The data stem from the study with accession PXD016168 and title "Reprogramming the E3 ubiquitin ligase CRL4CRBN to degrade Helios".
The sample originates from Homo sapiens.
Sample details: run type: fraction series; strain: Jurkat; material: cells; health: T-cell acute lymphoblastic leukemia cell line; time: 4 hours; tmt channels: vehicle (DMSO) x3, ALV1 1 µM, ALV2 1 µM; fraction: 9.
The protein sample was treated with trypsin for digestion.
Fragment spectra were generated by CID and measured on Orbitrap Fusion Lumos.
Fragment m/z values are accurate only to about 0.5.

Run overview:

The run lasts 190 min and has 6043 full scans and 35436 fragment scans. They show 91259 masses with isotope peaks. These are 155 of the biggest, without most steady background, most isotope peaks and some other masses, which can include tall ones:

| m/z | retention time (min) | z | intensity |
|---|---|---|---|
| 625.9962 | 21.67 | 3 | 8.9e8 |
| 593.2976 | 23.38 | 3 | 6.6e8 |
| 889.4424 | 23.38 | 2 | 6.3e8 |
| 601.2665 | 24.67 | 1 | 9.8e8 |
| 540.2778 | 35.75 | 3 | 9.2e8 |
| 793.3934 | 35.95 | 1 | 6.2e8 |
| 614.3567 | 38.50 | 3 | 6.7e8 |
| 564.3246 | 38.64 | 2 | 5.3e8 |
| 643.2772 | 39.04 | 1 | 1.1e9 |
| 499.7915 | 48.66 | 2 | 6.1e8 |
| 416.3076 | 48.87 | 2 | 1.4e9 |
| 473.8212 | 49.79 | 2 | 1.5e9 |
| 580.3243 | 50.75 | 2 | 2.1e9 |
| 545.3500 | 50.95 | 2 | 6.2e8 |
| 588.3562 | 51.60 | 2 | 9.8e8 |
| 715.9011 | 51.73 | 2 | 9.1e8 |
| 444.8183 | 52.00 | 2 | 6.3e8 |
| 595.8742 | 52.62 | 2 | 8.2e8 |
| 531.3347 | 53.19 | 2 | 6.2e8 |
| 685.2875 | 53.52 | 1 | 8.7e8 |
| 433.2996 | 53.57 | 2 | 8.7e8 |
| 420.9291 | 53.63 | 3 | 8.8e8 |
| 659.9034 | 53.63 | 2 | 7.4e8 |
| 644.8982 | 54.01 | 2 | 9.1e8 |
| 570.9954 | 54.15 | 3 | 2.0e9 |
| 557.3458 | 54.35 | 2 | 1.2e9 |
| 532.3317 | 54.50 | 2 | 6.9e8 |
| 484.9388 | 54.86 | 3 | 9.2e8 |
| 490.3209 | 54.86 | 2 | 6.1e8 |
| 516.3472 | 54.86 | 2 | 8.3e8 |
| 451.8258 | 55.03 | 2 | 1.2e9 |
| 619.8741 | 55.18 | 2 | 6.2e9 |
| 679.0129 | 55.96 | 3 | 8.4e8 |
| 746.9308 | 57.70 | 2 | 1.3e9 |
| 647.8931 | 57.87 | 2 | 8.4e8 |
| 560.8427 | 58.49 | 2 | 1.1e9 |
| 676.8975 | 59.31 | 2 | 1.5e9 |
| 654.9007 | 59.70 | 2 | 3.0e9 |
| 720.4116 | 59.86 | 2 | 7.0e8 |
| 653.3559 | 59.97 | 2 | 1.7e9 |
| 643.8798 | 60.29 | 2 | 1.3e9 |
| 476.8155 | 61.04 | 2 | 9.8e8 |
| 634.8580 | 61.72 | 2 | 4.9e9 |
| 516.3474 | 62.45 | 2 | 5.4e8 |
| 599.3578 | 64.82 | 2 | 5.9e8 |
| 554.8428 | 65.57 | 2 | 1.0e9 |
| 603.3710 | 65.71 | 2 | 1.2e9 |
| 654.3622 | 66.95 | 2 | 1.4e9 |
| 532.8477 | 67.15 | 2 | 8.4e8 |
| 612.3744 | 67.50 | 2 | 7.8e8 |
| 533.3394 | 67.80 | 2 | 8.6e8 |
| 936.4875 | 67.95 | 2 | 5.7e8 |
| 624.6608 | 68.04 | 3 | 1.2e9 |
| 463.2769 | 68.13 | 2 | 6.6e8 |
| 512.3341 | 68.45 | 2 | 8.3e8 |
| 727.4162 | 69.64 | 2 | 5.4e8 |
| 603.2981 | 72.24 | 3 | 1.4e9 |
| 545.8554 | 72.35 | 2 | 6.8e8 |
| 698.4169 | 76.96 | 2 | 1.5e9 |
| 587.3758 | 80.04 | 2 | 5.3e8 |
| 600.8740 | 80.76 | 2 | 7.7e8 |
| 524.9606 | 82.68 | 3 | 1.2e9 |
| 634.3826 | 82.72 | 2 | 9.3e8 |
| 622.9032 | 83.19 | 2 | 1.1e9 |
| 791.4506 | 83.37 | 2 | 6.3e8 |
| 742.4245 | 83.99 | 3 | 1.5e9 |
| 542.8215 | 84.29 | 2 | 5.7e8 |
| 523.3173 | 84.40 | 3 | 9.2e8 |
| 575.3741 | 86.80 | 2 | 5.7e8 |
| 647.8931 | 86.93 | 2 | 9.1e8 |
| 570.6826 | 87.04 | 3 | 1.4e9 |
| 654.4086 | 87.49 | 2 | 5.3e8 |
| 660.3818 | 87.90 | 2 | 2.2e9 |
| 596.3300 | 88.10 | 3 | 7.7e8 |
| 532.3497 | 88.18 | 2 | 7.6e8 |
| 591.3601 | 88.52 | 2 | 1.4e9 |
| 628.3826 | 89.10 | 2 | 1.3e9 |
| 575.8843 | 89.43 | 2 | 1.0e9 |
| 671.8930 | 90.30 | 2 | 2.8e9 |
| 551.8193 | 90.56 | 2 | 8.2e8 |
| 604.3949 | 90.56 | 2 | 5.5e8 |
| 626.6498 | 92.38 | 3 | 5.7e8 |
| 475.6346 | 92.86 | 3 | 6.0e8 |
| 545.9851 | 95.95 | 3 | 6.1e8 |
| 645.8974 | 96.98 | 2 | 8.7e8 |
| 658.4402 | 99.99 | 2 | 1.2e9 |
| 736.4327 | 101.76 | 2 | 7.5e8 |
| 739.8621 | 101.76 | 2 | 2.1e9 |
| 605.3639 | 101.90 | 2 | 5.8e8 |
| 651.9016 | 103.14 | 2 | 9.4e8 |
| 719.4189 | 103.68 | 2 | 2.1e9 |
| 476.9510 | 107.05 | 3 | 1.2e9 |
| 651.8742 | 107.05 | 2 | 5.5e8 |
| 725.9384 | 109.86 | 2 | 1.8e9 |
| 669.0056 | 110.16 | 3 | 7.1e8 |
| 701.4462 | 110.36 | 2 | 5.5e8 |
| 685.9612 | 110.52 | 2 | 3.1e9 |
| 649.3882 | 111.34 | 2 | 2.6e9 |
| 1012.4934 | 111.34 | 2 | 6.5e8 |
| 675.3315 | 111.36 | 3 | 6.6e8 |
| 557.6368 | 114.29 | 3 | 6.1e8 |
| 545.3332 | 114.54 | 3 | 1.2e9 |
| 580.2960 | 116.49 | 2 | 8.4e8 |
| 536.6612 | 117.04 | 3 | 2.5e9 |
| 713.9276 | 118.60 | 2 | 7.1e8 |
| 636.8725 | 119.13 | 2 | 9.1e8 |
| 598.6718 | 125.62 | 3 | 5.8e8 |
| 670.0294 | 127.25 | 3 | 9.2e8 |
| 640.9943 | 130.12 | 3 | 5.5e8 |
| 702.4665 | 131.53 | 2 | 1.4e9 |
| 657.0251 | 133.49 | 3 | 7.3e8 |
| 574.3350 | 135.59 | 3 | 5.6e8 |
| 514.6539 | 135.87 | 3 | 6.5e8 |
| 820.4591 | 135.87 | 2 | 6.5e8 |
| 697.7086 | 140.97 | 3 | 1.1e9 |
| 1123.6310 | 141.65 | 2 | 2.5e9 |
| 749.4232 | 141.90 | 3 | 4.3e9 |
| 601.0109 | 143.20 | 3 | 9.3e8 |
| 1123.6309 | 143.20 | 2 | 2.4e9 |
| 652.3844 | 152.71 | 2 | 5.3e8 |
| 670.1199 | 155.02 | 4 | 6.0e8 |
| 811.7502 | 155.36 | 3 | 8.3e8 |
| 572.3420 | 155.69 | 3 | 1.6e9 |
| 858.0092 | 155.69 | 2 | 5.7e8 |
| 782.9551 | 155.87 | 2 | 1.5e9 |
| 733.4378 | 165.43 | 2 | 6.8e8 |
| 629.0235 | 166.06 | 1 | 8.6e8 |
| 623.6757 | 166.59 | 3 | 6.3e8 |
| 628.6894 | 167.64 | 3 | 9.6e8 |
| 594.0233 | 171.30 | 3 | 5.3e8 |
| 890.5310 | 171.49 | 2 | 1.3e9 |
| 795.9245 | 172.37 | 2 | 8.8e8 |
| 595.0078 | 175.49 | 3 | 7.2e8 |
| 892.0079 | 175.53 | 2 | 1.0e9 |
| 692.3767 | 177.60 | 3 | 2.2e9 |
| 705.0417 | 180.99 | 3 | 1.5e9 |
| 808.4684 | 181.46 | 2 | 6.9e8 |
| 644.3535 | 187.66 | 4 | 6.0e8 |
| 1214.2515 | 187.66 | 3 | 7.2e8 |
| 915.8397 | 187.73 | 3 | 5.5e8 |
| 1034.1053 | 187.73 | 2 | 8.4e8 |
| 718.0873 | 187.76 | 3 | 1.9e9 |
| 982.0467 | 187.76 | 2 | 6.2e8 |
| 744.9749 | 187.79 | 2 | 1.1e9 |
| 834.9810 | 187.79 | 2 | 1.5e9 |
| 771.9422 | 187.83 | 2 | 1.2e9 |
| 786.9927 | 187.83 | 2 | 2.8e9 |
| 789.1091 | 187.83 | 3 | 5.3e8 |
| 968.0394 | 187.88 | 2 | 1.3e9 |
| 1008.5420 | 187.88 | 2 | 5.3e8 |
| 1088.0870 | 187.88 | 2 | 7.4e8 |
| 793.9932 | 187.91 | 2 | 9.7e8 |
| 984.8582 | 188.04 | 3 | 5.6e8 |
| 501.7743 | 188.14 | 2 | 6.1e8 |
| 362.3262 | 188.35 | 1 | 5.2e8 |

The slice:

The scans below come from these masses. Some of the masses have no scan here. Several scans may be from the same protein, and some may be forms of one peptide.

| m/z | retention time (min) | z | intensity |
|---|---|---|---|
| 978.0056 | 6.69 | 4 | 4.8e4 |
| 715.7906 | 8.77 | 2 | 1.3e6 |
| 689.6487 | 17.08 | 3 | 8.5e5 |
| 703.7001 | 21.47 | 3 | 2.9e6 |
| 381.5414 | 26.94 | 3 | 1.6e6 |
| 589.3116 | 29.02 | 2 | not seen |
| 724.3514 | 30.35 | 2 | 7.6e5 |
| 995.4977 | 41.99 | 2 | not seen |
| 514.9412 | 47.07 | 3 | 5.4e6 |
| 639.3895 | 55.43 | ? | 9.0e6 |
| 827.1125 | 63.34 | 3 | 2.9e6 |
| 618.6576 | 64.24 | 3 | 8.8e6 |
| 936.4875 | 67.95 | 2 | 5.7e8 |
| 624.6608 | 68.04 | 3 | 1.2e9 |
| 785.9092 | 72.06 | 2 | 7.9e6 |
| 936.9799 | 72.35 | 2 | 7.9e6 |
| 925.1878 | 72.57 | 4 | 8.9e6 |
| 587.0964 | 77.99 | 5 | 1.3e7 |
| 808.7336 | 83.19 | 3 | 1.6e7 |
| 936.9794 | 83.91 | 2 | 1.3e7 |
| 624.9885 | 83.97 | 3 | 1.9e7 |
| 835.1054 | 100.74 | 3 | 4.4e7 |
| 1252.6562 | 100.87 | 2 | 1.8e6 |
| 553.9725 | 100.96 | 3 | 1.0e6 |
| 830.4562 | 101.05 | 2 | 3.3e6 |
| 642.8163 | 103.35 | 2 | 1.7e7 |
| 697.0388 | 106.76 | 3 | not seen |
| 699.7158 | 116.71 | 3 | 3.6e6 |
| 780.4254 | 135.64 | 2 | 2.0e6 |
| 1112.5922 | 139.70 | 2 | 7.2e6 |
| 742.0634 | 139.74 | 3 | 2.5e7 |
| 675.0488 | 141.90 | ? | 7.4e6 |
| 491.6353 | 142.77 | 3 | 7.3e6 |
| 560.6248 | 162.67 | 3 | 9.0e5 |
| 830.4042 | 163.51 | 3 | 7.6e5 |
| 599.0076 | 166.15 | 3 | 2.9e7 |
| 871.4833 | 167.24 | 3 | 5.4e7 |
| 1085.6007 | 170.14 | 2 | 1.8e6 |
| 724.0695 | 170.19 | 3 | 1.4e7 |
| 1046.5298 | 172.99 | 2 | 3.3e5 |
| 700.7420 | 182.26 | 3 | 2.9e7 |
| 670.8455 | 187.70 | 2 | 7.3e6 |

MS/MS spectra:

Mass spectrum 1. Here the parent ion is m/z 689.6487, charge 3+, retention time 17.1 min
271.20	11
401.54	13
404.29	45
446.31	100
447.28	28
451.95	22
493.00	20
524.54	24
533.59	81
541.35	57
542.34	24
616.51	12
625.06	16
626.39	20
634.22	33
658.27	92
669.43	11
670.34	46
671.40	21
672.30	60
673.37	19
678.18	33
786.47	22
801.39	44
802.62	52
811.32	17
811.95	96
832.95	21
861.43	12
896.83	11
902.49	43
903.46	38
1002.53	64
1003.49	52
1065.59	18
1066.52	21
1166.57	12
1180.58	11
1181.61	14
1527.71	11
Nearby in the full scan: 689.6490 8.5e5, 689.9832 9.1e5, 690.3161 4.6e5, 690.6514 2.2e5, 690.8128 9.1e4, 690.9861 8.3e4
Peak identities: 446.31 (b2+), 533.59 (y9++), 1002.53 (b7+), 672.30 (b4+), 541.35 (y5+), 1003.49 (b7+ M+1), 670.34 (y6+), 404.29 (y4+), 801.39 (y7+), 902.49 (y8+), 634.22 (b9++), 447.28 (b2+ M+1), 542.34 (y5+ M+1), 524.54 (y9-H2O++), 451.95 (y8++), 786.47 (b5+), 671.40 (y6+ M+1), 673.37 (b4+ M+1), 1065.59 (y9+), 811.32 (y14++), 625.06 (b9-H2O++), 401.54 (y7++), 896.83 (b14++), 271.20 (y5++), 1180.58 (y10+)
Proposed peptide: (+229.16)-TDPENTDYTMEHGATR (confidence 99%)
From: Splicing factor YJU2 (YJU2, Q9BW85)

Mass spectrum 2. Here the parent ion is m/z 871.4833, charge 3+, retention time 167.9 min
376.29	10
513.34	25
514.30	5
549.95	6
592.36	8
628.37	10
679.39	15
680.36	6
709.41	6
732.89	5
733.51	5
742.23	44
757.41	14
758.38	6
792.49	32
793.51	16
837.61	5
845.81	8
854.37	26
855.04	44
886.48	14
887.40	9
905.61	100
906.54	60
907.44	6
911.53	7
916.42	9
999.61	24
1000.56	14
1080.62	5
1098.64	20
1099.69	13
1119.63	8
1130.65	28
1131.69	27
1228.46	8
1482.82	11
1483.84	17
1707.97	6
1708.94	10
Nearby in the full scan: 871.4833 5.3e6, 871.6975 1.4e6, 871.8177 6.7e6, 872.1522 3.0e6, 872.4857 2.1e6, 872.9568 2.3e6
Peak identities: 905.61 (b6+), 906.54 (b6+ M+1), 742.23 (y11++), 792.49 (b5+), 1130.65 (b8+), 854.37 (y13++), 513.34 (y2+), 999.61 (y6+), 1098.64 (y7+), 793.51 (b5+ M+1), 679.39 (b4+), 886.48 (y5+), 757.41 (y4+), 1000.56 (y6+ M+1), 1099.69 (y7+ M+1), 1482.82 (y11+), 1708.94 (b14-H2O+), 628.37 (y3+), 376.29 (y1+), 887.40 (y5+ M+1), 549.95 (y7++), 758.38 (y4+ M+1), 680.36 (b4+ M+1), 1707.97 (y13+), 514.30 (y2+ M+1), 1080.62 (y7-H2O+), 732.89 (y11-H2O++)
Proposed peptide: (+229.16)-TSFNLLPQPSSIVLEEDHK(+229.16) (confidence 99%)
From: Zinc finger CCHC domain-containing protein 8 (ZCCHC8, Q6NZY4)

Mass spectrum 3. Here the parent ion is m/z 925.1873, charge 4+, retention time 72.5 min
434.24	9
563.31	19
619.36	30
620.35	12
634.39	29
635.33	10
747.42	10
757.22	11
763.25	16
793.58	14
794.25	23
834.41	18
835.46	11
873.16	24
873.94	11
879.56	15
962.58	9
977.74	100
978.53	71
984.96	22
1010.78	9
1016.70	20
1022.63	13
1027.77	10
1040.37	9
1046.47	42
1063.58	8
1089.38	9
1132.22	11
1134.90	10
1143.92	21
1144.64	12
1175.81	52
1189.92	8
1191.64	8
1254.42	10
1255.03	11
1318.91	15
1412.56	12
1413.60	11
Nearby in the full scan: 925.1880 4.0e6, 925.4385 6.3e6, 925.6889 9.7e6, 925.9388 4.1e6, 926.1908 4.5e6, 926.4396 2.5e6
Peak identities: 977.74 (b14++), 1046.47 (y9-NH3+ or b16-NH3++), 619.36 (b4+), 634.39 (y5+), 873.16 (y17++), 1143.92 (y20++), 563.31 (y4+), 834.41 (y7+), 1412.56 (b11+), 620.35 (b4+ M+1), 835.46 (y7+ M+1), 1413.60 (b11+ M+1), 635.33 (y5+ M+1), 1254.42 (b20++), 747.42 (y6+), 434.24 (y3+), 962.58 (y8+), 1191.64 (y11+), 1189.92 (b19++), 1063.58 (y9+)
Proposed peptide: (+229.16)-SSSQPSSC(+57.02)C(+57.02)SDPSK(+229.16)PGGNVEGATQSLAEQMR (confidence 90%)
From: Sequestosome-1 (SQSTM1, Q13501)

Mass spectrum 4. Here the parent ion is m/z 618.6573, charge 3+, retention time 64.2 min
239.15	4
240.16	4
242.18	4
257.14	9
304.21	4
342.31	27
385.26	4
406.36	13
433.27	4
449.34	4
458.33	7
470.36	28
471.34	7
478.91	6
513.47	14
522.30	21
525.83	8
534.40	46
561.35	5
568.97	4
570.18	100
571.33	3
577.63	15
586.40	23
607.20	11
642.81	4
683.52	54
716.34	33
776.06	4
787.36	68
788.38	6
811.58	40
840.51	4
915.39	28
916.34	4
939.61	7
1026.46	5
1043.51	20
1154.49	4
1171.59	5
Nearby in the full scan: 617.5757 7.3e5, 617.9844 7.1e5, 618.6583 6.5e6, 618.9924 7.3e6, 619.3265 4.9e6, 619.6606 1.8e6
Peak identities: 570.18 (b8++), 787.36 (y7+), 683.52 (b4+), 534.40 (b7++), 811.58 (b5+), 716.34 (y6+), 915.39 (y8+), 470.36 (b6++), 342.31 (b4++), 586.40 (y10++), 522.30 (y9++), 1043.51 (y9+), 577.63 (y10-H2O++ or y10-NH3++), 513.47 (y9-H2O++), 406.36 (b5++), 939.61 (b6+), 458.33 (y8++), 788.38 (y7+ M+1), 1026.46 (y9-NH3+), 1171.59 (y10+), 916.34 (y8+ M+1), 449.34 (y8-H2O++), 304.21 (y2+), 433.27 (y3+), 776.06 (b12++), 385.26 (y7-H2O++), 1154.49 (y10-NH3+), 642.81 (y11++), 840.51 (b13++)
Proposed peptide: (+229.16)-IQVLQQQAD(-18.01)DAEER (confidence 45%); alternatively (+229.16)-IQVLQQQADD(-18.01)AEER (confidence 40%); alternatively none of these (confidence 15%)
From: Isoform 2 of Tropomyosin alpha-3 chain (TPM3, P06753-2) (or a close relative)

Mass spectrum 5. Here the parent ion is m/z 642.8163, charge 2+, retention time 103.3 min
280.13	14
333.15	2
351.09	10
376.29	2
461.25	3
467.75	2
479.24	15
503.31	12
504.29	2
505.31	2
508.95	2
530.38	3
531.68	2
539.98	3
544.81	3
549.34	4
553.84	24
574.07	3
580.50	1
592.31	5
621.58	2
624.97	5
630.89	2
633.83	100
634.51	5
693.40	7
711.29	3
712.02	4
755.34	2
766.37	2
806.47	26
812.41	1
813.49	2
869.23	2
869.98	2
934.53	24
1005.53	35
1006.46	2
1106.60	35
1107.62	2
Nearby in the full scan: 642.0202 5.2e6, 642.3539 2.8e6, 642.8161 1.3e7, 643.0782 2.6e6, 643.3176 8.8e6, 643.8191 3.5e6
Peak identities: 633.83 (p-H2O++), 1005.53 (b6+), 1106.60 (b7+), 806.47 (b4+), 934.53 (b5+), 479.24 (y4+), 280.13 (y2+), 351.09 (y3+), 693.40 (b3+), 592.31 (y5+), 461.25 (y4-H2O+), 530.38 (b2+), 755.34 (y6+), 333.15 (y3-H2O+), 1006.46 (b6+ M+1), 1107.62 (b7+ M+1)
Proposed peptide: (+229.16)-NWYIQATC(+57.02) (confidence 99%)
From: ADP-ribosylation factor 1 (ARF1, P84077) (or a close relative)

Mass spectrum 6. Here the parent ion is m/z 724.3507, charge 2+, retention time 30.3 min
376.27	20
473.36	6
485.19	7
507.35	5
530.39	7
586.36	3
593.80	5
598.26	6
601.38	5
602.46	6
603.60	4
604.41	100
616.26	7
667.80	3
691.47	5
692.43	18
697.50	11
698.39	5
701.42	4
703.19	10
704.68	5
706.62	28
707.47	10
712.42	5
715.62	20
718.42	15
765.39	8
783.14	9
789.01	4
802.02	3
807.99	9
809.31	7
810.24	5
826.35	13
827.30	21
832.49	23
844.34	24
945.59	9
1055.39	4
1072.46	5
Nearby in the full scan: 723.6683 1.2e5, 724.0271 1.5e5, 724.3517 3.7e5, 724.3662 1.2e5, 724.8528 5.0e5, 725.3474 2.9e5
Peak identities: 604.41 (y3+), 844.34 (b7+), 832.49 (y5+), 827.30 (b7-NH3+), 715.62 (p-H2O++), 376.27 (y1+), 718.42 (y4+), 826.35 (b7-H2O+), 945.59 (y6+), 485.19 (b4-H2O+), 616.26 (b5+), 598.26 (b5-H2O+), 473.36 (y6++), 602.46 (y8++), 1072.46 (b9+), 507.35 (y2+), 712.42 (b6-H2O+), 1055.39 (b9-NH3+), 701.42 (y4-NH3+), 586.36 (y3-H2O+)
Proposed peptide: EDEELNNPMK(+229.16) (confidence 99%)
From: Splicing factor YJU2 (YJU2, Q9BW85)

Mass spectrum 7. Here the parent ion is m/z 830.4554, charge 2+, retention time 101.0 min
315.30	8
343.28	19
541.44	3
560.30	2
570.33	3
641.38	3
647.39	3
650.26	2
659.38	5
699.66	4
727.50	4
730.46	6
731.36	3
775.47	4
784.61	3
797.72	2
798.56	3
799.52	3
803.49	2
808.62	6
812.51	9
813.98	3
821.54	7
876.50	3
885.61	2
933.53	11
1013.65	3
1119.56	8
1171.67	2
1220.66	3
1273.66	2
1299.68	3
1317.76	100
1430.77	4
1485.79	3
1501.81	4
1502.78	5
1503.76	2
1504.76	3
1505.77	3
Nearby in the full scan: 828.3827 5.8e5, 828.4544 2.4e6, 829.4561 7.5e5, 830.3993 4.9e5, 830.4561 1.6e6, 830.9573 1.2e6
Peak identities: 1317.76 (y14+), 343.28 (b1+), 933.53 (y11+), 315.30 (a1+), 1119.56 (y12+), 821.54 (p-H2O++), 659.38 (y14++), 775.47 (y9+), 727.50 (b4+), 1299.68 (y14-H2O+), 1013.65 (b8+), 541.44 (b3+), 1485.79 (b14+), 647.39 (y7+), 784.61 (b5+), 876.50 (y10+), 1220.66 (y13+), 1171.67 (b10+), 560.30 (y6+), 885.61 (b6+)
Proposed peptide: (+229.16)-LPTWGTGASAGSGLR (confidence 99%)
From: Period circadian protein homolog 1 (PER1, O15534)

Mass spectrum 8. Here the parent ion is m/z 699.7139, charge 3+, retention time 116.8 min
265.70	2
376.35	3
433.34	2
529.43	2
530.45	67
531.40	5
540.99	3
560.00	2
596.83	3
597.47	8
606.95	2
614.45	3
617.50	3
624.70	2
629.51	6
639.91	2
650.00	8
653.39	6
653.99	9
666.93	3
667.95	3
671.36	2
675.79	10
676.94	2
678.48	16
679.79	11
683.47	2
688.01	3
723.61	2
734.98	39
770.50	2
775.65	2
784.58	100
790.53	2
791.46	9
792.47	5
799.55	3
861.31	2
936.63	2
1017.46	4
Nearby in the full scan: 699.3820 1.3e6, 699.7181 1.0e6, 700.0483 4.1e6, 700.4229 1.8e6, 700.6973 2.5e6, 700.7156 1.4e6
Peak identities: 530.45 (y3+), 734.98 (b12++), 678.48 (b11++), 650.00 (b10++), 629.51 (y4+), 1017.46 (b7+), 376.35 (y1+), 540.99 (y9++), 799.55 (y6+), 614.45 (b9++)
Proposed peptide: (+229.16)-EGDEDNQPLAGLVPGK(+229.16) (confidence 99%)
From: Protein PALS1 (PALS1, Q8N3R9)

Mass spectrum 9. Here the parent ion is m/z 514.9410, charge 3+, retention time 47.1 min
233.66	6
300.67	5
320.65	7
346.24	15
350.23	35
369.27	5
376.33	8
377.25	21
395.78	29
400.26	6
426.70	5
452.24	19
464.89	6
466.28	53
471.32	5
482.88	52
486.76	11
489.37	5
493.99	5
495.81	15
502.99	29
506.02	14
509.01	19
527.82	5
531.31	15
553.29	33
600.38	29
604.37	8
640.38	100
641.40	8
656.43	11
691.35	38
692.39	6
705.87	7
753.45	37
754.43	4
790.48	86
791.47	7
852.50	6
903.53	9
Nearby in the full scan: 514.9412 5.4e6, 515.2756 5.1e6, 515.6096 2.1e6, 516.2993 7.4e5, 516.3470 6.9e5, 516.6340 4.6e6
Peak identities: 640.38 (y6+), 790.48 (b5+), 466.28 (y4+), 691.35 (b4+), 753.45 (y7+), 553.29 (y5+), 395.78 (b5++), 377.25 (y7++), 509.01 (p-H2O+++), 452.24 (b6++), 346.24 (b4++), 531.31 (b3+), 495.81 (b7++), 486.76 (b7-H2O++), 656.43 (b10++), 903.53 (b6+), 641.40 (y6+ M+1), 320.65 (y6++), 791.47 (b5+ M+1), 233.66 (y4++), 852.50 (y8+), 692.39 (b4+ M+1), 400.26 (b2+), 369.27 (y3+), 426.70 (y8++), 754.43 (y7+ M+1)
Proposed peptide: (+229.16)-VAMC(+57.02)VLSSPHGR (confidence 99%)
From: E3 ubiquitin-protein ligase UBR4 (UBR4, Q5T4S7)

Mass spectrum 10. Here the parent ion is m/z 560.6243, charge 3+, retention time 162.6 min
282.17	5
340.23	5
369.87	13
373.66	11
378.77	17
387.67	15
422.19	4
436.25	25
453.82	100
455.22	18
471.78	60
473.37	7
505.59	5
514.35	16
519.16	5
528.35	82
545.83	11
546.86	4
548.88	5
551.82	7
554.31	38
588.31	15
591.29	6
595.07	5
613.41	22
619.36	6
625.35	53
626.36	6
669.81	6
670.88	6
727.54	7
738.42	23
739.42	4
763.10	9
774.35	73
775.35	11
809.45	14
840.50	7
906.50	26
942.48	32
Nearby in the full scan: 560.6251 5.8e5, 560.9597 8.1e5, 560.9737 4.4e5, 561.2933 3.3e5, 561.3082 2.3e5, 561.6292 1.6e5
Peak identities: 453.82 (y9++), 528.35 (b7++), 774.35 (b4+), 471.78 (b6++), 625.35 (y6+), 554.31 (y5+), 942.48 (b6+), 906.50 (y9+), 436.25 (b5++), 738.42 (y7+), 613.41 (b9++), 455.22 (y4+), 588.31 (b3+), 387.67 (b4++), 809.45 (y8+), 369.87 (y7++), 775.35 (b4+ M+1), 763.10 (b12++), 473.37 (b2+), 727.54 (b11++), 670.88 (b10++), 626.36 (y6+ M+1), 340.23 (y3+), 739.42 (y7+ M+1)
Proposed peptide: (+229.16)-DQDWPALAVDLAH (confidence 99%)
From: Rab3 GTPase-activating protein non-catalytic subunit (RAB3GAP2, Q9H2M9)

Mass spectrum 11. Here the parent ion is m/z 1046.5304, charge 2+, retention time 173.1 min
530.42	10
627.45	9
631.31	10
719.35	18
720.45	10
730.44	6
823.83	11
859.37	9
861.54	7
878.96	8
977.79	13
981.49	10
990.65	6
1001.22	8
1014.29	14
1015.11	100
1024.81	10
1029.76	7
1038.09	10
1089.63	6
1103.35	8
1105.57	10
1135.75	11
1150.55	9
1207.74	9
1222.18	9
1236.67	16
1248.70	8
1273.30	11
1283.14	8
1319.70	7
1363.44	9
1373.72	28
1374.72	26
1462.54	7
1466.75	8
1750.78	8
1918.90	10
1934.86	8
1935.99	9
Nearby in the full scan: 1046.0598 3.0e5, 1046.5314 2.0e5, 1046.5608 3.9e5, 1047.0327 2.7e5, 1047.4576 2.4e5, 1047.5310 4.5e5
Peak identities: 1373.72 (y12+), 1374.72 (y12+ M+1), 719.35 (b4+), 720.45 (b4+ M+1), 1089.63 (y9+)
Proposed peptide: (+229.16)-LC(+57.02)TDNGIMIAWNGIER (confidence 60%); alternatively none of these (confidence 40%)
From: tRNA N6-adenosine threonylcarbamoyltransferase, mitochondrial (OSGEPL1, Q9H4B0), if the peptide is right

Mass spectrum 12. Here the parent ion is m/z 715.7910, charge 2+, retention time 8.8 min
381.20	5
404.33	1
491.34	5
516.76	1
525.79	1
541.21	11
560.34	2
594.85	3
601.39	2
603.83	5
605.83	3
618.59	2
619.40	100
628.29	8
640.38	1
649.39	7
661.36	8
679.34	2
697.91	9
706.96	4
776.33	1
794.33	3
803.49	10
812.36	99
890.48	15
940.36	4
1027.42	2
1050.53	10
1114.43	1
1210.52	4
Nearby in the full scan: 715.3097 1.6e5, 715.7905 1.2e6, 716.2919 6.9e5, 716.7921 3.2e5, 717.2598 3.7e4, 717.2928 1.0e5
Peak identities: 619.40 (b4+), 812.36 (y7+), 890.48 (b7+), 541.21 (y4+), 1050.53 (b8+), 803.49 (b6+), 628.29 (y5+), 381.20 (y3+), 491.34 (b3+), 940.36 (y8+), 706.96 (p-H2O++), 1210.52 (b9+), 794.33 (y7-H2O+), 601.39 (b4-H2O+), 1027.42 (y9+), 1114.43 (y10+), 404.33 (b2+)
Proposed peptide: (+229.16)-SSSQPSSC(+57.02)C(+57.02)SD (confidence 99%)
From: Sequestosome-1 (SQSTM1, Q13501)

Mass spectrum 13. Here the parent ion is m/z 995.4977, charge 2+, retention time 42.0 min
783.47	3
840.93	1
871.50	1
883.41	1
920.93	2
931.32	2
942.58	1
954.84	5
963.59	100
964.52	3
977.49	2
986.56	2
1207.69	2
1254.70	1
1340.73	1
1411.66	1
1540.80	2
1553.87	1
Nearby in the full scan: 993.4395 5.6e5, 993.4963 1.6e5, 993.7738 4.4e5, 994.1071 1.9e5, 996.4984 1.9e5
Peak identities: 783.47 (b6+), 986.56 (p-H2O++), 1207.69 (y11+), 1540.80 (b14+), 1340.73 (b12+)
Proposed peptide: (+229.16)-PGGNVEGATQSLAEQM(+15.99)R (confidence 90%)
From: Sequestosome-1 (SQSTM1, Q13501)

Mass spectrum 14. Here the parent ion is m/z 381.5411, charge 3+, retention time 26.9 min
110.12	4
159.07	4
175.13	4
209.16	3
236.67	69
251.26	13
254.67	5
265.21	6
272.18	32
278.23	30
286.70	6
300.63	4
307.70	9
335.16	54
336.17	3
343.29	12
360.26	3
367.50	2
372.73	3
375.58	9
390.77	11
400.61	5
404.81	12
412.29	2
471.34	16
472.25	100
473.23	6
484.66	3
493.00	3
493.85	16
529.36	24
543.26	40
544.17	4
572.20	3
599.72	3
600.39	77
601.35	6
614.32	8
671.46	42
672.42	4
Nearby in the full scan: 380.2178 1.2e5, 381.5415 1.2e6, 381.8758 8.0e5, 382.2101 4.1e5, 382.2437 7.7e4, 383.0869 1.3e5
Peak identities: 472.25 (y3+), 600.39 (b3+), 236.67 (y3++), 335.16 (y2+), 671.46 (b4+), 543.26 (y4+), 272.18 (y4++), 529.36 (b2+), 404.81 (b5++), 343.29 (b1+), 375.58 (p-H2O+++), 307.70 (y5++), 614.32 (y5+), 473.23 (y3+ M+1), 601.35 (b3+ M+1), 672.42 (b4+ M+1), 175.13 (y1+), 110.12 (H immonium), 544.17 (y4+ M+1), 159.07 (W immonium)
Proposed peptide: (+229.16)-LWAAHC(+57.02)R (confidence 99%)
From: Histone-lysine N-methyltransferase EZH2 (EZH2, Q15910) (or a close relative)

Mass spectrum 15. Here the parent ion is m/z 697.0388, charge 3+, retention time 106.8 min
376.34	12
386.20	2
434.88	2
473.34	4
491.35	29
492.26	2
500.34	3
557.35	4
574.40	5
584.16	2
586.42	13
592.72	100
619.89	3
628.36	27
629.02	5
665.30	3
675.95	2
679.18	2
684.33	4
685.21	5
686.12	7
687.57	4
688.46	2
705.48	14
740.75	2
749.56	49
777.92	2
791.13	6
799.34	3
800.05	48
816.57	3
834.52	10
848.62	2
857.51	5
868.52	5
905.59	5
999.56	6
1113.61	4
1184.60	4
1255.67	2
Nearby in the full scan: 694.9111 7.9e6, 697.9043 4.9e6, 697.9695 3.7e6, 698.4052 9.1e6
Peak identities: 592.72 (b9++), 749.56 (b12++), 800.05 (b13++), 491.35 (y2+), 628.36 (b10++), 705.48 (y4+), 586.42 (b3+), 376.34 (y1+), 834.52 (y5+), 999.56 (b7+), 791.13 (b13-H2O++), 574.40 (y3-H2O+), 868.52 (b6+), 905.59 (y6+), 1113.61 (b8+), 557.35 (b8++), 687.57 (y4-H2O+), 1184.60 (b9+), 500.34 (b7++), 816.57 (y5-H2O+), 848.62 (b14-H2O++), 1255.67 (b10+), 492.26 (y2+ M+1)
Proposed peptide: (+229.16)-QDLPNAMNAAEITDK(+229.16) (confidence 99%)
From: ADP-ribosylation factor 1 (ARF1, P84077) (or a close relative)

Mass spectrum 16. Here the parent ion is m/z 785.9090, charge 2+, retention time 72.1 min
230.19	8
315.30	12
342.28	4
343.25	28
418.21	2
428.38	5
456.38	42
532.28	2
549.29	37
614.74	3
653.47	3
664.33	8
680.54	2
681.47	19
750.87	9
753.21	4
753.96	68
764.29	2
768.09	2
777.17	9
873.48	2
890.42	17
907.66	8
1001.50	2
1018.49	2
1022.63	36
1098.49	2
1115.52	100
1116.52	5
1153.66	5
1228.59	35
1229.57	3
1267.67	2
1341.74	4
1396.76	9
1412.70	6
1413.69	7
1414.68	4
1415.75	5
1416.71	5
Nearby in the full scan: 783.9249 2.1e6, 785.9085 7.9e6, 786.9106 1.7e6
Peak identities: 1115.52 (y9+), 456.38 (b2+), 549.29 (y4+), 1022.63 (b7+), 1228.59 (y10+), 343.25 (b1+), 681.47 (b4+), 890.42 (y7+), 315.30 (a1+), 1396.76 (b10+), 777.17 (p-H2O++), 664.33 (y5+), 907.66 (b6+), 1116.52 (y9+ M+1), 428.38 (a2+), 1153.66 (b8+), 1229.57 (y10+ M+1), 614.74 (y10++), 653.47 (a4+), 1267.67 (b9+), 1018.49 (y8+), 1098.49 (y9-NH3+), 418.21 (y3+), 1001.50 (y8-NH3+), 532.28 (y4-NH3+)
Proposed peptide: (+229.16)-ILPQPEDMNER (confidence 99%)
From: Protein diaphanous homolog 1 (DIAPH1, O60610)

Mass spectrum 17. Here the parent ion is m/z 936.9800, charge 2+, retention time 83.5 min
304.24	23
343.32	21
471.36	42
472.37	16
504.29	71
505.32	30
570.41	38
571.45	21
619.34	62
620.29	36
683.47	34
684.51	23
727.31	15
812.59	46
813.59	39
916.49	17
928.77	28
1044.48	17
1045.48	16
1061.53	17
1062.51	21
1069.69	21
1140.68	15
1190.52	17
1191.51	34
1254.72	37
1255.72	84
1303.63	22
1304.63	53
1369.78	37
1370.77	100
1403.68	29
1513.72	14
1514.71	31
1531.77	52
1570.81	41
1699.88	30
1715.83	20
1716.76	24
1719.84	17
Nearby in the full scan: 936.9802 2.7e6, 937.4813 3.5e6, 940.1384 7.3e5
Peak identities: 504.29 (y4+), 619.34 (y5+), 812.59 (b5+), 471.36 (b2+), 570.41 (b3+), 1369.78 (b10+), 1254.72 (b9+), 683.47 (b4+), 505.32 (y4+ M+1), 928.77 (p-NH3++), 304.24 (y2+), 1303.63 (y11+), 343.32 (b1+), 1190.52 (y10+), 1044.48 (y9-NH3+), 916.49 (y8-NH3+), 1061.53 (y9+), 472.37 (b2+ M+1), 1513.72 (y13-NH3+)
Proposed peptide: (+229.16)-IQVLQ(+0.98)QQADDAEER (confidence 95%)
From: Isoform 2 of Tropomyosin alpha-3 chain (TPM3, P06753-2) (or a close relative)

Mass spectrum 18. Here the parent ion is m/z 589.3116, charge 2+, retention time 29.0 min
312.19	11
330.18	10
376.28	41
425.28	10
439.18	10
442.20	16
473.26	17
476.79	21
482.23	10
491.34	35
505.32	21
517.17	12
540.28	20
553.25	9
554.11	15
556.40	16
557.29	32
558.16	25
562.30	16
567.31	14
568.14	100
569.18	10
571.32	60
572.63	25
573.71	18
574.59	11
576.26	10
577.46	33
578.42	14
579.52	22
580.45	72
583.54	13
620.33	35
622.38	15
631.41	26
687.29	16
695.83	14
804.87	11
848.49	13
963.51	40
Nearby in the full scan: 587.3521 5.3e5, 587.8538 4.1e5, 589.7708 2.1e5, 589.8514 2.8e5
Peak identities: 580.45 (p-H2O++), 376.28 (y1+), 963.51 (y6+), 620.33 (y3+), 491.34 (y2+), 540.28 (b5-H2O+), 473.26 (y2-H2O+ or y6-H2O++), 687.29 (b6+), 848.49 (y5+), 312.19 (b3-H2O+), 330.18 (b3+), 482.23 (y6++)
Proposed peptide: TIDDLEDK(+229.16) (confidence 99%)
From: Isoform 2 of Tropomyosin alpha-3 chain (TPM3, P06753-2)

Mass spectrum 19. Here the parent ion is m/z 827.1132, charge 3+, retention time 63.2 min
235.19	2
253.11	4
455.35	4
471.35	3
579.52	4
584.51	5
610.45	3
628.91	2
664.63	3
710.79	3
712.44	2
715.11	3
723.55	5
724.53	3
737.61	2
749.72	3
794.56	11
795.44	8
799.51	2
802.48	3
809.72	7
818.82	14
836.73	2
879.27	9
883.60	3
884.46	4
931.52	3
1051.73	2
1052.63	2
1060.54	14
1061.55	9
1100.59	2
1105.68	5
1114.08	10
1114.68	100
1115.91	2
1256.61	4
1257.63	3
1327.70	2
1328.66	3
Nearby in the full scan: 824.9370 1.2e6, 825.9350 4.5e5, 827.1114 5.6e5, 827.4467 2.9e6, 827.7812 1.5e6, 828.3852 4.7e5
Peak identities: 1060.54 (b7+), 1114.08 (b16++), 879.27 (b14++), 1061.55 (b7+ M+1), 723.55 (y4+), 1256.61 (b9+), 253.11 (y2+), 715.11 (b11++), 724.53 (y4+ M+1), 664.63 (b10++), 1257.63 (b9+ M+1), 610.45 (y3+), 802.48 (b5+), 931.52 (b6+), 628.91 (b9++), 235.19 (y2-H2O+), 1327.70 (b10+), 1051.73 (y7+)
Proposed peptide: (+229.16)-SQQNDEEPVATSQLLK(+229.16)PH (confidence 99%)
From: E3 ubiquitin-protein ligase UBR4 (UBR4, Q5T4S7)

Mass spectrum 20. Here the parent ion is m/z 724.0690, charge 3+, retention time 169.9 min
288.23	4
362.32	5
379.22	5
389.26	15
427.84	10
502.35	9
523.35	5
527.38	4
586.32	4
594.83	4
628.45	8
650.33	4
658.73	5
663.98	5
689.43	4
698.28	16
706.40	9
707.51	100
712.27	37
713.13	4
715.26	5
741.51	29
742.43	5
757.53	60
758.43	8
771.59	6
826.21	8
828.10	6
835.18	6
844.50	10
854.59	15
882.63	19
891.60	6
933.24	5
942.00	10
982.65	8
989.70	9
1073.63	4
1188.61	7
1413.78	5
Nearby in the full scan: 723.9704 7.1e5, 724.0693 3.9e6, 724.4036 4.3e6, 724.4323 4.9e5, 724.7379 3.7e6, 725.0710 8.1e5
Peak identities: 707.51 (b11++), 757.53 (y7+), 741.51 (b5+), 882.63 (b15-H2O++), 698.28 (b11-H2O++), 389.26 (y3+), 854.59 (b6+), 844.50 (y8+), 942.00 (b16++), 427.84 (b6++), 989.70 (b17-H2O++), 706.40 (y13-H2O++), 502.35 (y4+), 982.65 (b7+), 758.43 (y7+ M+1), 628.45 (b4+), 1188.61 (y11+), 835.18 (b14++), 891.60 (b15++), 658.73 (y12++), 933.24 (b16-H2O++), 1413.78 (b11+), 663.98 (b10++), 379.22 (y7++), 715.26 (y13++), 742.43 (b5+ M+1), 527.38 (b3+), 594.83 (y11++), 288.23 (y2+), 1073.63 (y10+)
Proposed peptide: (+229.16)-SPLTILQDDNSPGTLTLR (confidence 99%)
From: Cell division cycle-associated protein 3 (CDCA3, Q99618)

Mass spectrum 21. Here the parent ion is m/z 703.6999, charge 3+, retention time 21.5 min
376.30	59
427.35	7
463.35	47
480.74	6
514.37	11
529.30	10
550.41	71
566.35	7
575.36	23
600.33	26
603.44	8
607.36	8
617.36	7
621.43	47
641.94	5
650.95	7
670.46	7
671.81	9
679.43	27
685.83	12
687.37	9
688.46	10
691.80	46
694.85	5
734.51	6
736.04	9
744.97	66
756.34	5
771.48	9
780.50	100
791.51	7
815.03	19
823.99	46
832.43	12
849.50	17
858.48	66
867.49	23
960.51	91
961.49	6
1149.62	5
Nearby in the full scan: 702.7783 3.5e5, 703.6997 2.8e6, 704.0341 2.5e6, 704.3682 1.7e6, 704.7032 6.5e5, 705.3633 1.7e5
Peak identities: 780.50 (b14++), 960.51 (b7+), 550.41 (y3+), 858.48 (b16-H2O++), 744.97 (b13++), 376.30 (y1+), 463.35 (y2+), 621.43 (y4+), 823.99 (b15++), 679.43 (b12-H2O++), 600.33 (b4-NH3+), 867.49 (b16++), 575.36 (y10++), 815.03 (b15-H2O++), 832.43 (b6+), 529.30 (b8++), 688.46 (b12++), 687.37 (b5-NH3+), 771.48 (b14-H2O++), 736.04 (b13-H2O++), 603.44 (y4-H2O+), 607.36 (b10-H2O++), 650.95 (b11-H2O++), 791.51 (y6+), 617.36 (b4+), 566.35 (y10-H2O++), 427.35 (b2-H2O+), 961.49 (b7+ M+1), 480.74 (b7++), 734.51 (y5+), 1149.62 (y10+)
Proposed peptide: (+229.16)-TNGDSQQPSSSGLASSK(+229.16) (confidence 99%)
From: Nuclear pore complex protein Nup50 (NUP50, Q9UKX7)

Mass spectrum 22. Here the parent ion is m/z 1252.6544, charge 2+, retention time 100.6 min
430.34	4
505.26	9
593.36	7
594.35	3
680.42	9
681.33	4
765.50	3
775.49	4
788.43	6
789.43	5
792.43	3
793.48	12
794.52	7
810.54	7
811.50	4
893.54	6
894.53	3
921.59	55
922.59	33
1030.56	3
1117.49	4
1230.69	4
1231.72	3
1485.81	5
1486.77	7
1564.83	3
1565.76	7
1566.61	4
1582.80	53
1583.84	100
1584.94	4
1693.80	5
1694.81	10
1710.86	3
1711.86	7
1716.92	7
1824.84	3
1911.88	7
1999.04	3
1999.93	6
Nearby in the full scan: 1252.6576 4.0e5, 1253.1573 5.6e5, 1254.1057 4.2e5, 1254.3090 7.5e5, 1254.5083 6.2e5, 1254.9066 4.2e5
Peak identities: 921.59 (b6+), 1582.80 (y16+), 922.59 (b6+ M+1), 793.48 (b5+), 505.26 (y4+), 680.42 (b4+), 794.52 (b5+ M+1), 1565.76 (y16-NH3+), 593.36 (b3+), 788.43 (y7+), 893.54 (a6+), 1693.80 (y17-NH3+), 1485.81 (y15+), 775.49 (b5-H2O+), 430.34 (b2+), 681.33 (b4+ M+1), 1230.69 (y12+), 1117.49 (y11+), 1566.61 (y16-NH3+ M+1), 1710.86 (y17+), 1030.56 (y10+), 594.35 (b3+ M+1), 1231.72 (y12+ M+1), 1999.04 (b18+), 1564.83 (y16-H2O+), 765.50 (a5+)
Proposed peptide: (+229.16)-TVYSLQPPSALSGGQPADTQTR picked at isotope +1 (confidence 75%); alternatively (+229.16)-TVYSLQ(+0.98)PPSALSGGQPADTQTR (confidence 25%)
From: Small kinetochore-associated protein (KNSTRN, Q9Y448)

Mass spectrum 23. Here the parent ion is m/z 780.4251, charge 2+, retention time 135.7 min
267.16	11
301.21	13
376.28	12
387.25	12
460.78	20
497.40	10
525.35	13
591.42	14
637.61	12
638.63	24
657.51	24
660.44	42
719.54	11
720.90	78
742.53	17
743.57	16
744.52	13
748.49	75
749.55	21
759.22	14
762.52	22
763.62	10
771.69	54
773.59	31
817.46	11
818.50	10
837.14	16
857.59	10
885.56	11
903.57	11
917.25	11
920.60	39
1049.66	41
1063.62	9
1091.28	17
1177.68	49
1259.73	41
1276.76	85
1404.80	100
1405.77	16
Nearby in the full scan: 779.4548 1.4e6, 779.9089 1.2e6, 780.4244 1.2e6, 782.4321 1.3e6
Peak identities: 1404.80 (b10+), 1276.76 (b9+), 771.69 (p-H2O++), 1177.68 (b8+), 660.44 (b4+), 1259.73 (y10+), 1049.66 (b7+), 920.60 (b6+), 773.59 (b5+), 1405.77 (b10+ M+1), 301.21 (b1+), 267.16 (y2-NH3+), 497.40 (b3+), 1063.62 (y8+)
Proposed peptide: (+229.16)-APVYLFEQVQH (confidence 99%)
From: E3 ubiquitin-protein ligase UBR4 (UBR4, Q5T4S7)

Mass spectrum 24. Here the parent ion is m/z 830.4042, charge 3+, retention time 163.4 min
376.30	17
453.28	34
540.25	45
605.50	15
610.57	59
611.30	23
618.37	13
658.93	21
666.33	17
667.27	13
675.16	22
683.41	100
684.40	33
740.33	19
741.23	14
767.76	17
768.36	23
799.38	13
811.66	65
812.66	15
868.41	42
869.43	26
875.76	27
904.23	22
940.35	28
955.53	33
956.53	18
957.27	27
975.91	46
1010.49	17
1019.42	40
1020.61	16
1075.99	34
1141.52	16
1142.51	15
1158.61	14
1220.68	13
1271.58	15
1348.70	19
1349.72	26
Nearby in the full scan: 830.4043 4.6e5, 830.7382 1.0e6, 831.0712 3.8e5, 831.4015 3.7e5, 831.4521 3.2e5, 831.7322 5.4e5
Peak identities: 683.41 (b4+), 811.66 (b12++), 610.57 (b9++), 975.91 (b16++), 540.25 (y4+), 868.41 (y8+), 1019.42 (b17++), 453.28 (y3+), 955.53 (y9+), 684.40 (b4+ M+1), 940.35 (b15++), 875.76 (b14++), 869.43 (y8+ M+1), 611.30 (y5+), 768.36 (b11++), 904.23 (y16++), 675.16 (b10++), 740.33 (y6+), 1348.70 (b10+), 956.53 (y9+ M+1), 1141.52 (y10+)
Proposed peptide: (+229.16)-PNIEPPENVEWSGAEASMFR (confidence 90%)
From: Histone-lysine N-methyltransferase EZH2 (EZH2, Q15910)

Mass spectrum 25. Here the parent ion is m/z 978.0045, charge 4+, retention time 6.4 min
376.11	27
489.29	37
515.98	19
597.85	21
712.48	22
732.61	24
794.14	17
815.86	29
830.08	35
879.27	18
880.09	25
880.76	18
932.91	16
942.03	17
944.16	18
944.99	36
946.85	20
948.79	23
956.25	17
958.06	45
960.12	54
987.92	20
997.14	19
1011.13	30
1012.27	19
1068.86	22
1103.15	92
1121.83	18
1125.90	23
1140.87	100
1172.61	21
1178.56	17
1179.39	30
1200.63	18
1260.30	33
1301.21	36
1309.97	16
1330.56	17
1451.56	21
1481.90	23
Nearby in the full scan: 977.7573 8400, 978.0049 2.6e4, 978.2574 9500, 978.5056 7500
Peak identities: 1140.87 (b27+++), 1103.15 (b26+++), 489.29 (y2+), 1301.21 (y20++), 830.08 (y12++), 1260.30 (b19++), 1179.39 (y18++), 376.11 (y1+), 1125.90 (b17++), 597.85 (b8++), 987.92 (b23+++), 946.85 (b14++), 944.16 (y14++)
Proposed peptide: (+229.16)-EQQEAIEHIDEVQNEIDRLNEQASEEILK(+229.16) picked at isotope +1 (confidence 80%); alternatively none of these (confidence 20%)
From: Isoform 2 of Protein SET (SET, Q01105-2) (or a close relative), if the peptide is right

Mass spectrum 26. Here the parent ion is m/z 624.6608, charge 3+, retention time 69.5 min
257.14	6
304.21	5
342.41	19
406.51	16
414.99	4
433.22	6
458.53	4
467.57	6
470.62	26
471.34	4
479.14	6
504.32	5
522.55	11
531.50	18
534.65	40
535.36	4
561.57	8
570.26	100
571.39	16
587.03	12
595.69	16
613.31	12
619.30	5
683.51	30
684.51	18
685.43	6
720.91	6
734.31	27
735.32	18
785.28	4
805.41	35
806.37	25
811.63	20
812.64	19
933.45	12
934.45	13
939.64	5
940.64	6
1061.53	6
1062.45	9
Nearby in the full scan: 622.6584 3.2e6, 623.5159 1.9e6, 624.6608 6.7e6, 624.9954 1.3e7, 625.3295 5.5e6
Against scan 17, the neutral mass is about 0.98 Da lighter. Shared peaks include that scan's b2+, b4+, y2+, y4+, y5+ and y9+.
Peak identities: 570.26 (b8++), 534.65 (b7++), 805.41 (y7+), 683.51 (b4+), 734.31 (y6+), 811.63 (b5+), 342.41 (b4++), 531.50 (y9++), 595.69 (y10++), 406.51 (b5++), 933.45 (y8+), 1061.53 (y9+), 433.22 (y3+), 304.21 (y2+), 504.32 (y4+), 619.30 (y5+), 939.64 (b6+), 471.34 (b2+)
Proposed peptide: (+229.16)-IQVLQQQADDAEER (confidence 99%)
From: Isoform 2 of Tropomyosin alpha-3 chain (TPM3, P06753-2) (or a close relative)

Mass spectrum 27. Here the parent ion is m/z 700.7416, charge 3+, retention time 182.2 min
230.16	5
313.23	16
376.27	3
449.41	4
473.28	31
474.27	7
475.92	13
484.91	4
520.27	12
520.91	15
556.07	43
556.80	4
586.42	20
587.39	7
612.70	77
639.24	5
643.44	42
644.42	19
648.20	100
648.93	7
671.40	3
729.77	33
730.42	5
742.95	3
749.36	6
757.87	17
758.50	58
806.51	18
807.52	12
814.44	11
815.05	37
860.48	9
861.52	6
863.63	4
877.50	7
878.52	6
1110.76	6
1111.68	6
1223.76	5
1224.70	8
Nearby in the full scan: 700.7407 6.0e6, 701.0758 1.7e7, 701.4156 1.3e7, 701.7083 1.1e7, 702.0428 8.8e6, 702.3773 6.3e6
Peak identities: none made
Proposed peptide: no reliable match

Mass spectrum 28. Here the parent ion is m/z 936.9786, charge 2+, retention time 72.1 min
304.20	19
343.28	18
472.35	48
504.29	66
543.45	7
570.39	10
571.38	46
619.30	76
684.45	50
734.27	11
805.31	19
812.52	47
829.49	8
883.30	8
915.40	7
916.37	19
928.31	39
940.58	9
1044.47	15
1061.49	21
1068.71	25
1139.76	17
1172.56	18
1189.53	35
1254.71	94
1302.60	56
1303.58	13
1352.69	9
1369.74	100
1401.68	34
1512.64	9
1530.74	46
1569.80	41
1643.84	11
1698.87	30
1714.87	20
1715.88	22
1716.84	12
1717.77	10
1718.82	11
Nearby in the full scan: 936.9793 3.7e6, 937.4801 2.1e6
The same precursor as scan 17, but 11 min earlier. A modification may sit on another residue here, which would move the fragments between the two sites. The peaks in common include that scan's b1+, b5+, b9+, b10+, y2+, y4+, y5+ and y9+.
Peak identities: 1369.74 (b10+), 1254.71 (b9+), 619.30 (y5+), 504.29 (y4+), 1302.60 (y11+), 684.45 (b4+), 472.35 (b2+), 812.52 (b5+), 571.38 (b3+), 1530.74 (y13+), 1569.80 (b12+), 928.31 (p-H2O++), 1189.53 (y10+), 1401.68 (y12+), 1698.87 (b13+), 1068.71 (b7+), 1061.49 (y9+), 805.31 (y7+), 304.20 (y2+), 916.37 (y8-NH3+), 1172.56 (y10-NH3+), 343.28 (b1+), 1139.76 (b8+), 1044.47 (y9-NH3+), 1303.58 (y11+ M+1), 734.27 (y6+), 1352.69 (b10-NH3+), 940.58 (b6+), 1512.64 (y13-H2O+), 915.40 (y8-H2O+), 543.45 (a3+)
Proposed peptide: (+229.16)-IQ(+0.98)VLQQQADDAEER (confidence 99%)
From: Isoform 2 of Tropomyosin alpha-3 chain (TPM3, P06753-2) (or a close relative)

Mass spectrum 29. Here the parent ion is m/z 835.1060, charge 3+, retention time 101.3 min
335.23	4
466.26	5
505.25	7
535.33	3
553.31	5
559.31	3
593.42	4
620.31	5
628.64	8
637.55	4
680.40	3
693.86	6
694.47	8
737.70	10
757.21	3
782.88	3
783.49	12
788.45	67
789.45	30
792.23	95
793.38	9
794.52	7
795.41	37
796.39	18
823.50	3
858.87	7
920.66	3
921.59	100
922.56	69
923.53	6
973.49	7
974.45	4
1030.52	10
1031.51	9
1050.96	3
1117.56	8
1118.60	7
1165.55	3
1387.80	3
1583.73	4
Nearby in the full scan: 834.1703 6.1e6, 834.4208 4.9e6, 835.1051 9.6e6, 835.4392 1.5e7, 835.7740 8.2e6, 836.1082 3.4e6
Peak identities: 921.59 (b6+), 792.23 (y16++), 922.56 (b6+ M+1), 788.45 (y7+), 789.45 (y7+ M+1), 1030.52 (y10+), 737.70 (b12++), 1031.51 (y10+ M+1), 1117.56 (y11+), 505.25 (y4+), 973.49 (y9+), 693.86 (b11++), 620.31 (y5+), 974.45 (y9+ M+1), 593.42 (b3+), 680.40 (b4+), 559.31 (y11++), 782.88 (y16-H2O++)
Proposed peptide: (+229.16)-TVYSLQPPSALSGGQPADTQTR (confidence 99%)
From: Small kinetochore-associated protein (KNSTRN, Q9Y448)

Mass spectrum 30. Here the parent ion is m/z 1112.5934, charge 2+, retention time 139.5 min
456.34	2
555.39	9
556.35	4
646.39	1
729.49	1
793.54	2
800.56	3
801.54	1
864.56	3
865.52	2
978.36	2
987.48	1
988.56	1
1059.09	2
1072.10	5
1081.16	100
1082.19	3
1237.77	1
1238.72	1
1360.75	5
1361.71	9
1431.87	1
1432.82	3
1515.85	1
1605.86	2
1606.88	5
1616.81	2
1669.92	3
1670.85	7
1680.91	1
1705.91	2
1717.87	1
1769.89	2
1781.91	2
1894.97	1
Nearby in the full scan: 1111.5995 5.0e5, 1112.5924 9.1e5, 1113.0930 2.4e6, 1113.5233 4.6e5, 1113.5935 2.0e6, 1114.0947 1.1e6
Peak identities: 555.39 (y5+), 1360.75 (y12+), 556.35 (y5+ M+1), 864.56 (b6+), 1669.92 (b13+), 456.34 (y4+), 865.52 (b6+ M+1), 1237.77 (b9+)
Proposed peptide: (+229.16)-TLTTM(+15.99)APYLSTEDVPLAR (confidence 90%)
From: Importin-4 (IPO4, Q8TEX9)

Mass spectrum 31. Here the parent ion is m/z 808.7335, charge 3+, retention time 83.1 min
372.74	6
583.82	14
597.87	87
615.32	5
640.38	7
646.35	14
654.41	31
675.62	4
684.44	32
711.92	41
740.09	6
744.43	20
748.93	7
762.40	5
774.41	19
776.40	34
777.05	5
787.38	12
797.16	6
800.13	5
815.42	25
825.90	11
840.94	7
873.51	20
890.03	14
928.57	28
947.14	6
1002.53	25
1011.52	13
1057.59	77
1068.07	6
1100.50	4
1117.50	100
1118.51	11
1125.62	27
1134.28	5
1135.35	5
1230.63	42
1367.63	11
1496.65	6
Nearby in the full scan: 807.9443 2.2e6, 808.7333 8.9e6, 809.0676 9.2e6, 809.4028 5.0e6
Peak identities: 1117.50 (y9+), 597.87 (b8++), 1057.59 (b7+), 1230.63 (y10+), 711.92 (b10++), 776.40 (b11++), 684.44 (y11++), 654.41 (b9++), 928.57 (b6+), 1125.62 (b17++), 1002.53 (y8+), 815.42 (b5+), 873.51 (y7+), 744.43 (b4+), 774.41 (y6+), 890.03 (b13++), 646.35 (y5+), 1011.52 (b15++), 787.38 (a5+), 1367.63 (y11+), 825.90 (b12++), 1118.51 (y9+ M+1), 840.94 (y14++), 748.93 (y12++), 947.14 (b14++), 372.74 (b4++), 1068.07 (b16++), 740.09 (y12-H2O++), 1496.65 (y12+), 615.32 (b3+), 1100.50 (y9-NH3+)
Proposed peptide: (+229.16)-EQQEAIEHIDEVQNEIDR (confidence 99%)
From: Isoform 2 of Protein SET (SET, Q01105-2) (or a close relative)

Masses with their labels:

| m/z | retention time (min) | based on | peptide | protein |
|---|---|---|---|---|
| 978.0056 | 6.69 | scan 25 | (+229.16)-EQQEAIEHIDEVQNEIDRLNEQASEEILK(+229.16) picked at isotope +1 (uncertain) | SET (or a close relative), if the peptide is right |
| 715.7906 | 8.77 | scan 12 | (+229.16)-SSSQPSSC(+57.02)C(+57.02)SD | SQSTM1 |
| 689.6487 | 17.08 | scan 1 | (+229.16)-TDPENTDYTMEHGATR | YJU2 |
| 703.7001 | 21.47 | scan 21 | (+229.16)-TNGDSQQPSSSGLASSK(+229.16) | NUP50 |
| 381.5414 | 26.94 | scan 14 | (+229.16)-LWAAHC(+57.02)R | EZH2 (or a close relative) |
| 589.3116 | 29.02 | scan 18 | TIDDLEDK(+229.16) | TPM3 |
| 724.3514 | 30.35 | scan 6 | EDEELNNPMK(+229.16) | YJU2 |
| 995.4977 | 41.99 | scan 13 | (+229.16)-PGGNVEGATQSLAEQM(+15.99)R | SQSTM1 |
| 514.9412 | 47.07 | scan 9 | (+229.16)-VAMC(+57.02)VLSSPHGR | UBR4 |
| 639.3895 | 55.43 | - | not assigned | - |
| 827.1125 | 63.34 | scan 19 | (+229.16)-SQQNDEEPVATSQLLK(+229.16)PH | UBR4 |
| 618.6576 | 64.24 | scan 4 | (+229.16)-IQVLQQQAD(-18.01)DAEER (site uncertain) | TPM3 (or a close relative) |
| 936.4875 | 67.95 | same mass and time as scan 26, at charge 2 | (+229.16)-IQVLQQQADDAEER | TPM3 (or a close relative) |
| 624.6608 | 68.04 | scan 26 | (+229.16)-IQVLQQQADDAEER | TPM3 (or a close relative) |
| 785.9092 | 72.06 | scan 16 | (+229.16)-ILPQPEDMNER | DIAPH1 |
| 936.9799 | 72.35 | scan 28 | (+229.16)-IQ(+0.98)VLQQQADDAEER | TPM3 (or a close relative) |
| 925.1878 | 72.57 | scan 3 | (+229.16)-SSSQPSSC(+57.02)C(+57.02)SDPSK(+229.16)PGGNVEGATQSLAEQMR | SQSTM1 |
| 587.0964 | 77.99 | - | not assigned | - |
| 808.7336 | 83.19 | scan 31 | (+229.16)-EQQEAIEHIDEVQNEIDR | SET (or a close relative) |
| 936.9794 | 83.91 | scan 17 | (+229.16)-IQVLQ(+0.98)QQADDAEER | TPM3 (or a close relative) |
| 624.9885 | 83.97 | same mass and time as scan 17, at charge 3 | (+229.16)-IQVLQ(+0.98)QQADDAEER | TPM3 (or a close relative) |
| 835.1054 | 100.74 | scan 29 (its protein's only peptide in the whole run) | (+229.16)-TVYSLQPPSALSGGQPADTQTR | KNSTRN (rests on one peptide) |
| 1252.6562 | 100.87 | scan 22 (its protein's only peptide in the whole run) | (+229.16)-TVYSLQPPSALSGGQPADTQTR picked at isotope +1 (uncertain) | KNSTRN (rests on one peptide) |
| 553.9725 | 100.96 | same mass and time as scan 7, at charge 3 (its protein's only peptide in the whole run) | (+229.16)-LPTWGTGASAGSGLR | PER1 (rests on one peptide) |
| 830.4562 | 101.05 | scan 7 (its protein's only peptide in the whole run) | (+229.16)-LPTWGTGASAGSGLR | PER1 (rests on one peptide) |
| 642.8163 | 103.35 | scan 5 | (+229.16)-NWYIQATC(+57.02) | ARF1 (or a close relative) |
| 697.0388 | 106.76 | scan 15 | (+229.16)-QDLPNAMNAAEITDK(+229.16) | ARF1 (or a close relative) |
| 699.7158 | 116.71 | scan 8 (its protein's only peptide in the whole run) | (+229.16)-EGDEDNQPLAGLVPGK(+229.16) | PALS1 (rests on one peptide) |
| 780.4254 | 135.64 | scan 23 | (+229.16)-APVYLFEQVQH | UBR4 |
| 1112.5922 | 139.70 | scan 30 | (+229.16)-TLTTM(+15.99)APYLSTEDVPLAR | IPO4 |
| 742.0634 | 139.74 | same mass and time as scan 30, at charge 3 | (+229.16)-TLTTM(+15.99)APYLSTEDVPLAR | IPO4 |
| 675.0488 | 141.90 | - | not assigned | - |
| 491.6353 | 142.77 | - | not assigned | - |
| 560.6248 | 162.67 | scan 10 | (+229.16)-DQDWPALAVDLAH | RAB3GAP2 |
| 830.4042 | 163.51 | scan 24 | (+229.16)-PNIEPPENVEWSGAEASMFR | EZH2 |
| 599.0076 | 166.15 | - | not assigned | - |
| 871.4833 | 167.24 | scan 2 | (+229.16)-TSFNLLPQPSSIVLEEDHK(+229.16) | ZCCHC8 |
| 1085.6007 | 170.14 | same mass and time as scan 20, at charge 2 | (+229.16)-SPLTILQDDNSPGTLTLR | CDCA3 |
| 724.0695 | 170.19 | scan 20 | (+229.16)-SPLTILQDDNSPGTLTLR | CDCA3 |
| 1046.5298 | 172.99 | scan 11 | (+229.16)-LC(+57.02)TDNGIMIAWNGIER (uncertain) | OSGEPL1, if the peptide is right |
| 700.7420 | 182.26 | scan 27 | not assigned | - |
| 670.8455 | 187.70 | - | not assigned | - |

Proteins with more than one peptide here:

- Scans 1 and 6: 2 peptides of Splicing factor YJU2 (YJU2, Q9BW85). These scans cover residues 91-106 and 126-135 of its 323 residues.
- Scans 3, 12 and 13: 3 peptides of Sequestosome-1 (SQSTM1, Q13501). These scans cover residues 282-312 of its 440 residues.
- Scans 4, 17, 18, 26 and 28: 2 peptides of Isoform 2 of Tropomyosin alpha-3 chain (TPM3, P06753-2). These scans cover residues 14-27 and 216-223 of its 248 residues. 1 of the peptides could also come from a close relative.
- Scans 5 and 15: 2 peptides of ADP-ribosylation factor 1 (ARF1, P84077). These scans cover residues 128-142 and 152-159 of its 181 residues. Each could also come from a close relative.
- Scans 9, 19 and 23: 3 peptides of E3 ubiquitin-protein ligase UBR4 (UBR4, Q5T4S7). These scans cover residues 872-882, 1897-1908 and 3111-3128 of its 5183 residues.
- Scans 14 and 24: 2 peptides of Histone-lysine N-methyltransferase EZH2 (EZH2, Q15910). These scans cover residues 422-441 and 498-504 of its 746 residues. 1 of the peptides could also come from a close relative.